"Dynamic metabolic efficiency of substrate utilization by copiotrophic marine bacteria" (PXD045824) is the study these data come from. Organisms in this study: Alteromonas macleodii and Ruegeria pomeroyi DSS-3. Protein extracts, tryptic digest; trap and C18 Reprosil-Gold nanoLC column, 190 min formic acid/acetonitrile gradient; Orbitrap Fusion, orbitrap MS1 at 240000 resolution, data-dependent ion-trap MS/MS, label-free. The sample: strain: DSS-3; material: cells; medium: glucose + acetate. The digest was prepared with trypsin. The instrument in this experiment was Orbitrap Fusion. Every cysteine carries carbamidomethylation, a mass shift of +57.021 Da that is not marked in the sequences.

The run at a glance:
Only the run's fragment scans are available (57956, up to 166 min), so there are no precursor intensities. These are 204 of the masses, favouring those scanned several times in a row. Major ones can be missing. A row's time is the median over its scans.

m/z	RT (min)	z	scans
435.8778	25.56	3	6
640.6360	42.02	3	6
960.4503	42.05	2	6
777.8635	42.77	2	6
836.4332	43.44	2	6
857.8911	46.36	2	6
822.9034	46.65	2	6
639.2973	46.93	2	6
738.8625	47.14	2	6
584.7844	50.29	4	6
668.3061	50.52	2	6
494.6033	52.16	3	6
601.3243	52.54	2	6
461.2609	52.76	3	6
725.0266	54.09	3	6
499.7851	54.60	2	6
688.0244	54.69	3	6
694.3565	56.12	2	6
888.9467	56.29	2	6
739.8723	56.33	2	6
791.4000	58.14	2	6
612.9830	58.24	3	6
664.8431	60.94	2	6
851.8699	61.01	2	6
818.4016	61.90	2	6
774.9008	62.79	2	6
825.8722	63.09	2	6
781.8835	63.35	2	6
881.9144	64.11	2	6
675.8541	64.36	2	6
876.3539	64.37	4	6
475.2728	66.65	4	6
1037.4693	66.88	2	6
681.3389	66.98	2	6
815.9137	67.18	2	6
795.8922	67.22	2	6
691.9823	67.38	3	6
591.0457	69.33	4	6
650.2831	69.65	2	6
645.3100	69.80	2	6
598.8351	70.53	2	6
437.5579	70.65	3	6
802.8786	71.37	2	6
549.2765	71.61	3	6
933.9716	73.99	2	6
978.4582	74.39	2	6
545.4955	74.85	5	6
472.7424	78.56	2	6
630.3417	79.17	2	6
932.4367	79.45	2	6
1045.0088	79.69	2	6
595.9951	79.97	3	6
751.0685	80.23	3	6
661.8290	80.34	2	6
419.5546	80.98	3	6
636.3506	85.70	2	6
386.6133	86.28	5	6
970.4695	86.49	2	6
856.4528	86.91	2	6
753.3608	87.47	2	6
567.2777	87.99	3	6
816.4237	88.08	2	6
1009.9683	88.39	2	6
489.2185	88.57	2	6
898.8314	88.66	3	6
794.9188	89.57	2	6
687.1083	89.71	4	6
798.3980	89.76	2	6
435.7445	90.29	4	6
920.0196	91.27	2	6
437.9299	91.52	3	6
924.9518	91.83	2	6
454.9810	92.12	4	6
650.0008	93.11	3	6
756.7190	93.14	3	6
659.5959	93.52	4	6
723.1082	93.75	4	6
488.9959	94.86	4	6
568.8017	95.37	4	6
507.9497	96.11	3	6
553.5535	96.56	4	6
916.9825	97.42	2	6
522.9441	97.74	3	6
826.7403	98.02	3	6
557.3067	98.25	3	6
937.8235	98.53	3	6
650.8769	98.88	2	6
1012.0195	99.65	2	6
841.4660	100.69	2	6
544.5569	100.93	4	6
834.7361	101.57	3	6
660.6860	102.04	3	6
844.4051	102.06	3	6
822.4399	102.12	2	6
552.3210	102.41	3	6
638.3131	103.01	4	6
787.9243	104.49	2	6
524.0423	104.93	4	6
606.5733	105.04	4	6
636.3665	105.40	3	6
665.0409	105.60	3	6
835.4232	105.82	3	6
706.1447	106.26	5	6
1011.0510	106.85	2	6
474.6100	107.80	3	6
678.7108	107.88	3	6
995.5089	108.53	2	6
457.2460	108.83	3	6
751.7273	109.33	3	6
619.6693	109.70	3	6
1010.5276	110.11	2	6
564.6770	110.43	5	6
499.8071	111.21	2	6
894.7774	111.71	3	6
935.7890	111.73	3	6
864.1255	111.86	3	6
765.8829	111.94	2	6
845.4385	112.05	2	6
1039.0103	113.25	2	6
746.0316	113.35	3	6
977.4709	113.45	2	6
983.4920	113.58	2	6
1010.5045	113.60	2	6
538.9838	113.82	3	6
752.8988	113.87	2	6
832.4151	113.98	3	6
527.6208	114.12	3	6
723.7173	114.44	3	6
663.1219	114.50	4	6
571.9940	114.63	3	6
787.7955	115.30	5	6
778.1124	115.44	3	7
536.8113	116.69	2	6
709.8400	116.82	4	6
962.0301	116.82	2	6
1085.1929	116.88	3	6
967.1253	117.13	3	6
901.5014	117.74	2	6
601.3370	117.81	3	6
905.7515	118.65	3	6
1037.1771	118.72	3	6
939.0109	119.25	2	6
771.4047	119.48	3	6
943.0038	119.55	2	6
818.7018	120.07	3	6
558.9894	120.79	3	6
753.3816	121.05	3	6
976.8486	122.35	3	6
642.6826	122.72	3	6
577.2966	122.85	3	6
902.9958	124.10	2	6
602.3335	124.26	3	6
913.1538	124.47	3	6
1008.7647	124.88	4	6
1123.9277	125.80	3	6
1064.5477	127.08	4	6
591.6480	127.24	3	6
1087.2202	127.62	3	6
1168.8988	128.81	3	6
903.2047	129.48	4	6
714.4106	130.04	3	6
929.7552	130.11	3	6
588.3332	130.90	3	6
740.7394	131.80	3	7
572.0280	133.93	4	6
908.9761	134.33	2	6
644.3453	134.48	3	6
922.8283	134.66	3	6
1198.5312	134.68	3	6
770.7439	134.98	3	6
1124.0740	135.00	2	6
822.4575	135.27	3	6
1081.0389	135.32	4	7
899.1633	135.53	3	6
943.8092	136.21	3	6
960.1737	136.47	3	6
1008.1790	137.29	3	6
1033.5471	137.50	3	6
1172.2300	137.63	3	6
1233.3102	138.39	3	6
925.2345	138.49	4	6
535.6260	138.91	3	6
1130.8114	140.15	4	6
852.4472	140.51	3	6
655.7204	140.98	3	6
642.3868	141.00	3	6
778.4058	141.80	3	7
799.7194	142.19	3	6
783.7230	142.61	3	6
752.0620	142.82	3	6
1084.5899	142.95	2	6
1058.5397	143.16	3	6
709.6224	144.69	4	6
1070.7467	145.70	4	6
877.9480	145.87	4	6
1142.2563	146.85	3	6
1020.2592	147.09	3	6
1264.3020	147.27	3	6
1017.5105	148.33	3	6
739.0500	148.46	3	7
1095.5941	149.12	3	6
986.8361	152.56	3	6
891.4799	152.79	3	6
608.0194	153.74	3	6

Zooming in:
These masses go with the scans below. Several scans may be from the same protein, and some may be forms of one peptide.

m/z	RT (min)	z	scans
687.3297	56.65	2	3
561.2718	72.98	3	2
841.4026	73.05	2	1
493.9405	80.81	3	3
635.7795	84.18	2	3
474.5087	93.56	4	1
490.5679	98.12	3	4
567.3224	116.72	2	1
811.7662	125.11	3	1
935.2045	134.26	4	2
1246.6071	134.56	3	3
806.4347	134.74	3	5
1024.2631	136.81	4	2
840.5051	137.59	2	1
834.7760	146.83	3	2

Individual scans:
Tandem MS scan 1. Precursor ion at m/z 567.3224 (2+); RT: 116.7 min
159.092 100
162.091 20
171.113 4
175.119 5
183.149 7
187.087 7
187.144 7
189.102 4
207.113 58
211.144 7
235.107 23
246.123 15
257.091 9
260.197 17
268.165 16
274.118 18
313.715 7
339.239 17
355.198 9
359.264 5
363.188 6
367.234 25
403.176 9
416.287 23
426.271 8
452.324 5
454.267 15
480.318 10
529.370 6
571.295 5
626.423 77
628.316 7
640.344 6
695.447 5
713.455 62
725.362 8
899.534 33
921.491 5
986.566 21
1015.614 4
Shortlist:
1. FSWSPLGVLK (prob. 99%)
Assignments: [(159.092, "imm. W"), (171.113, "int(LG)"), (183.149, "int(PL-CO)"), (207.113, "a2"), (211.144, "int(PL)"), (235.107, "b2"), (246.123, "int(SW-CO)"), (260.197, "y2"), (268.165, "int(PLG)"), (274.118, "int(SW)"), (313.715, "y6(2+)"), (355.198, "int(SPLG)"), (359.264, "y3"), (367.234, "int(PLGV)"), (403.176, "b3-H2O"), (416.287, "y4"), (480.318, "int(PLGVL)"), (529.370, "y5"), (626.423, "y6"), (695.447, "y7-H2O"), (713.455, "y7"), (899.534, "y8"), (986.566, "y9")]

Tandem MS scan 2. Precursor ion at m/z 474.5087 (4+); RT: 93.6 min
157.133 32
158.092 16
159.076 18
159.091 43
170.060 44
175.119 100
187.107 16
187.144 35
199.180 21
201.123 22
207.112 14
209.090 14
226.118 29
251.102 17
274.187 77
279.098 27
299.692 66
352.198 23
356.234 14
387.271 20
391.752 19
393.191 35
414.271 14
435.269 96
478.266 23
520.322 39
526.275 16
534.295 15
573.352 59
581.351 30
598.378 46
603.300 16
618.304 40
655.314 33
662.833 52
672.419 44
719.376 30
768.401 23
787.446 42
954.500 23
Shortlist:
1. TIHWCGTGLSAIPGLRR (prob. 90%)
Assignments: [(158.092, "y1-NH3"), (159.091, "imm. W"), (175.119, "y1"), (187.144, "a2"), (299.692, "y5(2+)"), (352.198, "b3"), (356.234, "y6(2+)"), (391.752, "y7(2+)"), (435.269, "y8(2+)"), (520.322, "y10(2+)"), (581.351, "y5-NH3"), (598.378, "y5")]

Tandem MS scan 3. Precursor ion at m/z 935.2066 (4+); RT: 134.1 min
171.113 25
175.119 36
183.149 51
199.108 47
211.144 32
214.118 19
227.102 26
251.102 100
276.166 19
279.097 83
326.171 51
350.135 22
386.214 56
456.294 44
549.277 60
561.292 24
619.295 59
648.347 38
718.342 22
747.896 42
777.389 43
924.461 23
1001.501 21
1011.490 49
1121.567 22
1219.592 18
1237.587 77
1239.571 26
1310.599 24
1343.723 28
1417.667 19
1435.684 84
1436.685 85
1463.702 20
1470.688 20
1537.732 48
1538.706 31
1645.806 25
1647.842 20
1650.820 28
Shortlist:
1. DYAPLDVARPWDAISSYTAPLPTPESFEVYPNR (prob. 90%)
Assignments: [(171.113, "int(VA)"), (175.119, "y1"), (183.149, "int(PL-CO)"), (199.108, "int(PT)"), (211.144, "int(PL)"), (227.102, "int(PE)"), (251.102, "a2"), (279.097, "b2"), (326.171, "int(PLD)"), (350.135, "b3"), (386.214, "y3"), (549.277, "y4"), (619.295, "y10(2+)"), (648.347, "y5"), (718.342, "y12(2+)"), (777.389, "y6"), (924.461, "y7"), (1001.501, "b9"), (1011.490, "y8"), (1237.587, "y10"), (1417.667, "y12-H2O"), (1435.684, "y12"), (1436.685, "y12 M+1"), (1470.688, "b13"), (1645.806, "y14")]

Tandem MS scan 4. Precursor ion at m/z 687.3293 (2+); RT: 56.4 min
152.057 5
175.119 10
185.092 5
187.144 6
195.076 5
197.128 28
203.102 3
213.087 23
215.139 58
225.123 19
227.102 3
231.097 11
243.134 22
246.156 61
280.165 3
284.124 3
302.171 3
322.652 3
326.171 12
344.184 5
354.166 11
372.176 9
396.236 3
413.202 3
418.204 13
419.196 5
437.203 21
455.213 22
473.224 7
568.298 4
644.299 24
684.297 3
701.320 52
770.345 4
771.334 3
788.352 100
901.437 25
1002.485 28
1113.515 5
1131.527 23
Shortlist:
1. EIETLSGPEGDAR (prob. 99%)
Assignments: [(175.119, "y1"), (203.102, "int(ET-CO)"), (213.087, "int(ET-H2O)"), (215.139, "a2"), (225.123, "b2-H2O"), (227.102, "int(PE)"), (231.097, "int(ET)"), (243.134, "b2"), (246.156, "y2"), (284.124, "int(GPE)"), (302.171, "int(TLS)"), (322.652, "y6(2+)"), (344.184, "a3"), (354.166, "b3-H2O"), (372.176, "b3"), (418.204, "y4"), (455.213, "b4-H2O"), (473.224, "b4"), (568.298, "b5-H2O"), (644.299, "y6"), (684.297, "y7-NH3"), (701.320, "y7"), (770.345, "y8-H2O"), (788.352, "y8"), (901.437, "y9"), (1002.485, "y10"), (1113.515, "y11-H2O"), (1131.527, "y11")]

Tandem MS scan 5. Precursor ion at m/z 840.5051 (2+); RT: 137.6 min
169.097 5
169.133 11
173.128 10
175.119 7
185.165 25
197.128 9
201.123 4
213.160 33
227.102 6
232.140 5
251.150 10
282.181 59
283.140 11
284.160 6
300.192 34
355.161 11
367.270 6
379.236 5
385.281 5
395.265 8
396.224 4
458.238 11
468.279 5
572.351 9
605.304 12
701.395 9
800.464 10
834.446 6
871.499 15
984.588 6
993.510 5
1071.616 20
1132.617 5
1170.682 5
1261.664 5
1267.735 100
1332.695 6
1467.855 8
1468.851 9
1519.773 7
Shortlist:
1. LVSIPVSLAVEAVLNR (prob. 99%)
Assignments: [(169.133, "int(PV-CO)"), (173.128, "int(SI-CO)"), (175.119, "y1"), (185.165, "a2"), (197.128, "int(PV)"), (201.123, "int(SI)"), (213.160, "b2"), (282.181, "b3-H2O"), (284.160, "int(PVS)"), (300.192, "b3"), (395.265, "b4-H2O"), (468.279, "int(PVSLA)"), (572.351, "y5"), (701.395, "y6"), (800.464, "y7"), (871.499, "y8"), (984.588, "y9"), (1071.616, "y10"), (1170.682, "y11"), (1267.735, "y12"), (1467.855, "y14"), (1468.851, "y14 M+1")]
Apparently also in the isolation window: LHPEQPDSFAFTPANLAWAEAQVTKFPEGR (4+, m/z 839.42): y2 232.140, b2 251.150, y4 458.238, b5 605.304, y7 834.446, y10 1132.617, y12 1332.695

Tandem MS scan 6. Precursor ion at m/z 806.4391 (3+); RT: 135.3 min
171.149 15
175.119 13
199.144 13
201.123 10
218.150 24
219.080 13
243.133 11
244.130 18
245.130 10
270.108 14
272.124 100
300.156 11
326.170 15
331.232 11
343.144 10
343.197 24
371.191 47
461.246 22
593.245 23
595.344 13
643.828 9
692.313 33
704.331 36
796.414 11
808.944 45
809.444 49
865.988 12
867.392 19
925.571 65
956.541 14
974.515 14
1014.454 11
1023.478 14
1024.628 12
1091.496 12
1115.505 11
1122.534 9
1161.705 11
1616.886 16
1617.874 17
Shortlist:
1. GDVVVSMLPGDWHVPLAELAIAK (prob. 90%)
Assignments: [(171.149, "int(VV-CO)"), (199.144, "int(VV)"), (201.123, "y2-NH3"), (218.150, "y2"), (219.080, "int(SM)"), (243.133, "int(EL)"), (244.130, "a3"), (245.130, "int(ML)"), (270.108, "int(PGD)"), (272.124, "b3"), (331.232, "y3"), (343.197, "a4"), (371.191, "b4"), (593.245, "int(PGDWH)"), (595.344, "int(PLAELA)"), (692.313, "int(PGDWHV)"), (808.944, "y15(2+)"), (809.444, "y15(2+) M+1"), (925.571, "y9"), (974.515, "y18(2+)"), (1024.628, "y10"), (1161.705, "y11"), (1616.886, "y15")]

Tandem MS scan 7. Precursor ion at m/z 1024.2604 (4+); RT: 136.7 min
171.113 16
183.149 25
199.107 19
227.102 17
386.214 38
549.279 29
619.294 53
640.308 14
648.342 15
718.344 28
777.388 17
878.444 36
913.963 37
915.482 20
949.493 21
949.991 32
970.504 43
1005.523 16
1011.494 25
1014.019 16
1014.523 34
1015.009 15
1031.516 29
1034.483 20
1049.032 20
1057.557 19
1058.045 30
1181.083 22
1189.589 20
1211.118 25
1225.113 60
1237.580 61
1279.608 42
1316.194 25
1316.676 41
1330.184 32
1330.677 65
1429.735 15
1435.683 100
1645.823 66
Relative to scan 3, this peptide measures about 356.22 Da heavier. Shared peaks include that scan's y5, y6, y8, y10, y10(2+), y12, y12(2+) and y14.
Shortlist:
1. SIRDYAPLDVARPWDAISSYTAPLPTPESFEVYPNR (prob. 90%)
Assignments: [(171.113, "int(VA)"), (199.107, "int(PT)"), (227.102, "int(PE)"), (386.214, "y3"), (549.279, "y4"), (619.294, "y10(2+)"), (648.342, "y5"), (718.344, "y12(2+)"), (777.388, "y6"), (878.444, "b15(2+)"), (913.963, "b16(2+)"), (970.504, "b17(2+)"), (1011.494, "y8"), (1014.019, "b18(2+)"), (1014.523, "b18(2+) M+1"), (1031.516, "b9"), (1049.032, "b19-NH3(2+)"), (1181.083, "b21-NH3(2+)"), (1189.589, "b21(2+)"), (1225.113, "b22(2+)"), (1237.580, "y10"), (1330.184, "b24(2+)"), (1330.677, "b24(2+) M+1"), (1435.683, "y12"), (1645.823, "y14")]

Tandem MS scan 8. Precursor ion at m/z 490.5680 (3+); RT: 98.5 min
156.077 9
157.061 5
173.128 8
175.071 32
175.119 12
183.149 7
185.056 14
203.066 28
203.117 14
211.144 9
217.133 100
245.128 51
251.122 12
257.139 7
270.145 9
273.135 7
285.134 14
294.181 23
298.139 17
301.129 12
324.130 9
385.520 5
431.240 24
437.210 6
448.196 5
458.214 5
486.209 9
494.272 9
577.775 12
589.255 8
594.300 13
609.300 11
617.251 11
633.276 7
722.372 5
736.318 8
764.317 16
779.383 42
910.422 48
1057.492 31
Shortlist:
1. DSLPFMGQYHFK (prob. 99%)
Assignments: [(175.071, "a2"), (183.149, "int(LP-CO)"), (185.056, "b2-H2O"), (203.066, "b2"), (211.144, "int(LP)"), (217.133, "int(PF-CO)"), (245.128, "int(PF)"), (257.139, "int(HF-CO)"), (273.135, "int(YH-CO)"), (285.134, "int(HF)"), (294.181, "y2"), (298.139, "b3-H2O"), (301.129, "int(YH)"), (385.520, "y9(3+)"), (431.240, "y3"), (448.196, "int(YHF)"), (486.209, "int(GQYH)"), (577.775, "y9(2+)"), (594.300, "y4"), (779.383, "y6"), (910.422, "y7"), (1057.492, "y8")]

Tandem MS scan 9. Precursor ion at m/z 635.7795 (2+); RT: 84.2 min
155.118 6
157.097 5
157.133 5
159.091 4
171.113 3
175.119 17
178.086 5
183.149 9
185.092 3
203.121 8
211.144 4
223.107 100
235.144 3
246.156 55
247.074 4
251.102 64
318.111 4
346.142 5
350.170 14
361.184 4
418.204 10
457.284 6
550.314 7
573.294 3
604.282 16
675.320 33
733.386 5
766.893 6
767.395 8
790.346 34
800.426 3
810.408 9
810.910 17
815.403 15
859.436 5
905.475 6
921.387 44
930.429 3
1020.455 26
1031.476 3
Shortlist:
1. SYVMDAWGDAR (prob. 99%)
Assignments: [(159.091, "imm. W"), (175.119, "y1"), (223.107, "a2"), (246.156, "y2"), (247.074, "int(MD)"), (251.102, "b2"), (318.111, "int(MDA)"), (346.142, "int(VMD)"), (350.170, "b3"), (361.184, "y3"), (418.204, "y4"), (604.282, "y5"), (675.320, "y6"), (790.346, "y7"), (921.387, "y8"), (1020.455, "y9")]

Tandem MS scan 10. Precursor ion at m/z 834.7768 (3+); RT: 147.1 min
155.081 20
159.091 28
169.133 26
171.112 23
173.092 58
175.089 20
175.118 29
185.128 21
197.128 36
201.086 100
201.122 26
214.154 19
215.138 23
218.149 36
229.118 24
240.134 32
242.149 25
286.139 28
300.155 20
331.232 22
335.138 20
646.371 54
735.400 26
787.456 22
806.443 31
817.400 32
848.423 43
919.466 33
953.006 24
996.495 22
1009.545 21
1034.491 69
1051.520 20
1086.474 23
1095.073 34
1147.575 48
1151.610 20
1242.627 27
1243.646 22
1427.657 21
Shortlist:
1. AELGDLTDDIRAFDIDALGAVLAK (prob. 60%)
Assignments: [(173.092, "a2"), (201.086, "b2"), (201.122, "y2-NH3"), (218.149, "y2"), (242.149, "int(ALG)"), (286.139, "int(LGD)"), (300.155, "int(ELG)"), (331.232, "y3"), (1095.073, "y21(2+)"), (1151.610, "y22(2+)")]
Apparently also in the isolation window: IEKPAAVEAFDAILDASDGIMVAR (3+, m/z 834.77): y1 175.118, y6 646.371, y8 848.423, y9 919.466, y10 1034.491, y11 1147.575, b12 1242.627

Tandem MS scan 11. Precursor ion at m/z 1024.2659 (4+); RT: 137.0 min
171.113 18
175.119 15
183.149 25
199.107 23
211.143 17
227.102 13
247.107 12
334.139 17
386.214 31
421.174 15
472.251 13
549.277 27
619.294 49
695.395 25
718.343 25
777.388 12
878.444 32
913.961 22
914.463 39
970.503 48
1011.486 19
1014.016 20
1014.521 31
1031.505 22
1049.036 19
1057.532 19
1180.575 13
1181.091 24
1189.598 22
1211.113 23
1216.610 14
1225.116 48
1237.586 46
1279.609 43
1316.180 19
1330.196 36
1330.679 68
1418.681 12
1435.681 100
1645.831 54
The same precursor as scan 7 and at about the same time. Recurring here: scan 7's y4, y6, y8, y10, y10(2+), y12, y12(2+) and y14.
Shortlist:
1. SIRDYAPLDVARPWDAISSYTAPLPTPESFEVYPNR (prob. 90%)
Assignments: [(171.113, "int(VA)"), (175.119, "y1"), (183.149, "int(PL-CO)"), (199.107, "int(PT)"), (211.143, "int(PL)"), (227.102, "int(PE)"), (386.214, "y3"), (472.251, "b4"), (549.277, "y4"), (619.294, "y10(2+)"), (718.343, "y12(2+)"), (777.388, "y6"), (878.444, "b15(2+)"), (913.961, "b16(2+)"), (914.463, "b16(2+) M+1"), (970.503, "b17(2+)"), (1011.486, "y8"), (1014.016, "b18(2+)"), (1014.521, "b18(2+) M+1"), (1031.505, "b9"), (1049.036, "b19-NH3(2+)"), (1057.532, "b19(2+)"), (1180.575, "b21-H2O(2+)"), (1181.091, "b21-NH3(2+)"), (1189.598, "b21(2+)"), (1216.610, "b22-NH3(2+)"), (1225.116, "b22(2+)"), (1237.586, "y10"), (1435.681, "y12"), (1645.831, "y14")]

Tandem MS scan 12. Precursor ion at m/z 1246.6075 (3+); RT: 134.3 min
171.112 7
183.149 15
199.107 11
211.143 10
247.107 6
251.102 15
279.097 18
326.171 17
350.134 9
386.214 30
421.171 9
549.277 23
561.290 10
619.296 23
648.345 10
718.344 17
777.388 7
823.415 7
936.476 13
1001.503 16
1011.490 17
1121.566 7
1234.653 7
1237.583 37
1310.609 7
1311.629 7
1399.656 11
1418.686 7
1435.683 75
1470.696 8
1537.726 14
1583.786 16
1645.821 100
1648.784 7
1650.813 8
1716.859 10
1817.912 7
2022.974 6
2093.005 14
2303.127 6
Same neutral mass as scan 3, in a different charge state and at about the same time. Recurring here: that scan's y5, y6, y8, y10, y10(2+), y12, y12(2+) and y14.
Shortlist:
1. DYAPLDVARPWDAISSYTAPLPTPESFEVYPNR (prob. 99%)
Assignments: [(171.112, "int(VA)"), (183.149, "int(PL-CO)"), (199.107, "int(PT)"), (211.143, "int(PL)"), (251.102, "a2"), (279.097, "b2"), (326.171, "int(PLD)"), (350.134, "b3"), (386.214, "y3"), (549.277, "y4"), (619.296, "y10(2+)"), (648.345, "y5"), (718.344, "y12(2+)"), (777.388, "y6"), (823.415, "y14(2+)"), (1001.503, "b9"), (1011.490, "y8"), (1237.583, "y10"), (1311.629, "y23-H2O(2+)"), (1399.656, "b12"), (1435.683, "y12"), (1470.696, "b13"), (1583.786, "b14"), (1645.821, "y14"), (1716.859, "y15"), (1817.912, "y16"), (2093.005, "b19"), (2303.127, "b21")]

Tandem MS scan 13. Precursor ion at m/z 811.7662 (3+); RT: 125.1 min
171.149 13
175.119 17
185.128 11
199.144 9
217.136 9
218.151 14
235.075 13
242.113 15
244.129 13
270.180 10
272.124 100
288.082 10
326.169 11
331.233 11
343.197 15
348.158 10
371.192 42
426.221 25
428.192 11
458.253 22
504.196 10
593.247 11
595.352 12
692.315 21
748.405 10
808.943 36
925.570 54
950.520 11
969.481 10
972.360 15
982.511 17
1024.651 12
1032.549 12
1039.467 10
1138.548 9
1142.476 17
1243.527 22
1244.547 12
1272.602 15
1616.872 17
Compared with scan 6, the neutral mass is about 15.98 Da heavier. Recurring here: scan 6's b3, b4, y2, y3, y9, y10, y15 and y15(2+). Moved by the same mass, divided by the ion's charge: that scan's y18(2+) to 982.511.
Shortlist:
1. GDVVVSM[Oxidation]LPGDWHVPLAELAIAK (prob. 90%)
Assignments: [(171.149, "int(VV-CO)"), (185.128, "int(LA)"), (199.144, "int(VV)"), (218.151, "y2"), (235.075, "int(SM[Oxidation])"), (244.129, "a3"), (272.124, "b3"), (331.233, "y3"), (343.197, "a4"), (348.158, "int(SM[Oxidation]L)"), (371.192, "b4"), (593.247, "int(PGDWH)"), (692.315, "int(PGDWHV)"), (808.943, "y15(2+)"), (925.570, "y9"), (950.520, "y18-CH4SO(2+)"), (982.511, "y18(2+)"), (1024.651, "y10"), (1272.602, "b12"), (1616.872, "y15")]

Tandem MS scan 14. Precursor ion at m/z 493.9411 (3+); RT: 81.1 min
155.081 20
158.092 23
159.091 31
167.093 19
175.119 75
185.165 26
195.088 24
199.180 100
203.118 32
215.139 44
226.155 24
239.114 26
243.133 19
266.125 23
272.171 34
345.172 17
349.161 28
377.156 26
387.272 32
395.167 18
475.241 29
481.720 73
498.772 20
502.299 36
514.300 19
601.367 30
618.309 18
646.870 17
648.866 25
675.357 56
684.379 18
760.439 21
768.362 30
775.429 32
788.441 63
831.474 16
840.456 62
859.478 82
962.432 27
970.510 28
Shortlist:
1. LIEAGHALTVWNR (prob. 99%)
Assignments: [(158.092, "y1-NH3"), (159.091, "imm. W"), (175.119, "y1"), (199.180, "a2"), (266.125, "int(AGH)"), (395.167, "int(EAGH)"), (475.241, "y3"), (498.772, "y8(2+)"), (675.357, "y5"), (788.441, "y6"), (859.478, "y7")]

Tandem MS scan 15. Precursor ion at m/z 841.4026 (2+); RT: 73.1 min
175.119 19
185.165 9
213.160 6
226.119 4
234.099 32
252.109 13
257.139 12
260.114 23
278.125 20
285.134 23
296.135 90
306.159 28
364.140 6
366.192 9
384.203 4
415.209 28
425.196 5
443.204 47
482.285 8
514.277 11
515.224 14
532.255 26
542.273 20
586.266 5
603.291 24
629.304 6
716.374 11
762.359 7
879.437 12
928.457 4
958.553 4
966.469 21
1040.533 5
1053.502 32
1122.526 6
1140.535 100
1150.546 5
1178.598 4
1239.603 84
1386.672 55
Shortlist:
1. GTHFVSSSYIAPEMR (prob. 99%)
Assignments: [(175.119, "y1"), (257.139, "int(HF-CO)"), (278.125, "b3-H2O"), (285.134, "int(HF)"), (296.135, "b3"), (306.159, "y2"), (384.203, "int(HFV)"), (415.209, "a4"), (425.196, "b4-H2O"), (443.204, "b4"), (514.277, "a5"), (515.224, "y4-NH3"), (532.255, "y4"), (542.273, "b5"), (586.266, "y5-NH3"), (603.291, "y5"), (629.304, "b6"), (716.374, "y6"), (879.437, "y7"), (966.469, "y8"), (1053.502, "y9"), (1122.526, "y10-H2O"), (1140.535, "y10"), (1150.546, "b11"), (1239.603, "y11"), (1386.672, "y12")]

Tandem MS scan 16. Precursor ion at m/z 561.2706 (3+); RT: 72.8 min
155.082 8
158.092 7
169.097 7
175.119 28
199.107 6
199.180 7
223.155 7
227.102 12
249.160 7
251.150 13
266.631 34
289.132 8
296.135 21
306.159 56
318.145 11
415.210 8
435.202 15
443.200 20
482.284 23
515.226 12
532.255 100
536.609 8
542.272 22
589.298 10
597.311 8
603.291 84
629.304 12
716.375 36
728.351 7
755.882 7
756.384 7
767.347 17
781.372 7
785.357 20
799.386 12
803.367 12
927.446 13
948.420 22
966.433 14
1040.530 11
The same neutral mass as scan 15, at another charge and at about the same time. Shared peaks include scan 15's b4, b5, b6, y1, y2, y4, y5 and y6.
Shortlist:
1. GTHFVSSSYIAPEMR (prob. 99%)
Assignments: [(158.092, "y1-NH3"), (175.119, "y1"), (199.107, "int(PE-CO)"), (227.102, "int(PE)"), (266.631, "y4(2+)"), (289.132, "y2-NH3"), (296.135, "b3"), (306.159, "y2"), (415.210, "a4"), (435.202, "y3"), (443.200, "b4"), (515.226, "y4-NH3"), (532.255, "y4"), (542.272, "b5"), (603.291, "y5"), (629.304, "b6"), (716.375, "y6"), (785.357, "b8-H2O"), (803.367, "b8"), (948.420, "b9-H2O"), (966.433, "b9")]
Apparently also in the isolation window: APGYLHLQAMDHVAR (3+, m/z 560.29): b2 169.097, y4 482.284, y5 597.311, y6 728.351, y7 799.386, y8 927.446, y9 1040.530

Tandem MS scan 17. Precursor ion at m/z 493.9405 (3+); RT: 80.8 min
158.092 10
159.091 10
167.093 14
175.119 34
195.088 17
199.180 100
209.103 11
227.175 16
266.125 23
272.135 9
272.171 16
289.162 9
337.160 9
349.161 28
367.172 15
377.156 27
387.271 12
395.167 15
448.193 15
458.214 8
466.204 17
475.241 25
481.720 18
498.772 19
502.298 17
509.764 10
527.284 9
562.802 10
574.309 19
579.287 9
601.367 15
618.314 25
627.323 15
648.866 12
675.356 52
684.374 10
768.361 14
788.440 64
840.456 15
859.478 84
The same precursor as scan 14 and at about the same time. Recurring here: scan 14's y1, y3, y5, y6, y7 and y8(2+).
Shortlist:
1. LIEAGHALTVWNR (prob. 99%)
Assignments: [(158.092, "y1-NH3"), (159.091, "imm. W"), (167.093, "int(GH-CO)"), (175.119, "y1"), (195.088, "int(GH)"), (199.180, "a2"), (209.103, "int(HA)"), (227.175, "b2"), (266.125, "int(AGH)"), (272.135, "y2-NH3"), (289.162, "y2"), (337.160, "int(AGHA)"), (395.167, "int(EAGH)"), (458.214, "y3-NH3"), (475.241, "y3"), (498.772, "y8(2+)"), (527.284, "y9(2+)"), (562.802, "y10(2+)"), (574.309, "y4"), (618.314, "y11-H2O(2+)"), (627.323, "y11(2+)"), (675.356, "y5"), (788.440, "y6"), (859.478, "y7")]

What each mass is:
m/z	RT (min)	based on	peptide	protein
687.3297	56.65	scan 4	EIETLSGPEGDAR	Saccharopine dehydrogenase, putative (Q5LNA3)
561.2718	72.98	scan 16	GTHFVSSSYIAPEMR	Saccharopine dehydrogenase, putative (Q5LNA3)
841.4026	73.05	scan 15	GTHFVSSSYIAPEMR	Saccharopine dehydrogenase, putative (Q5LNA3)
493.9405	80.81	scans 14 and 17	LIEAGHALTVWNR	Saccharopine dehydrogenase, putative (Q5LNA3)
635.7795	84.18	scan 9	SYVMDAWGDAR	Saccharopine dehydrogenase, putative (Q5LNA3)
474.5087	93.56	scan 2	TIHWCGTGLSAIPGLRR	Saccharopine dehydrogenase, putative (Q5LNA3)
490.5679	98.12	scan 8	DSLPFMGQYHFK	Saccharopine dehydrogenase, putative (Q5LNA3)
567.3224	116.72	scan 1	FSWSPLGVLK	Saccharopine dehydrogenase, putative (Q5LNA3)
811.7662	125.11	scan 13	GDVVVSM[Oxidation]LPGDWHVPLAELAIAK	Saccharopine dehydrogenase, putative (Q5LNA3)
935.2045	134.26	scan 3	DYAPLDVARPWDAISSYTAPLPTPESFEVYPNR	Saccharopine dehydrogenase, putative (Q5LNA3)
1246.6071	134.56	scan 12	DYAPLDVARPWDAISSYTAPLPTPESFEVYPNR	Saccharopine dehydrogenase, putative (Q5LNA3)
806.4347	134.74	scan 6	GDVVVSMLPGDWHVPLAELAIAK	Saccharopine dehydrogenase, putative (Q5LNA3)
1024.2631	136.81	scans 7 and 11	SIRDYAPLDVARPWDAISSYTAPLPTPESFEVYPNR	Saccharopine dehydrogenase, putative (Q5LNA3)
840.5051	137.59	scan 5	LVSIPVSLAVEAVLNR	Saccharopine dehydrogenase, putative (Q5LNA3)
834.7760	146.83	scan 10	AELGDLTDDIRAFDIDALGAVLAK (uncertain)	Saccharopine dehydrogenase, putative (Q5LNA3), if the peptide is right

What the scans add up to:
- Scans 1, 2, 3, 4, 5, 6, 7, 8, 9, 11, 12, 13, 14, 15, 16 and 17: 11 peptides of Saccharopine dehydrogenase, putative (SPO3309, Q5LNA3). These scans cover residues 2-31, 62-99, 166-175, 183-230, 258-270, 311-321 and 328-343 of its 380 residues. Scan 10 may belong here too.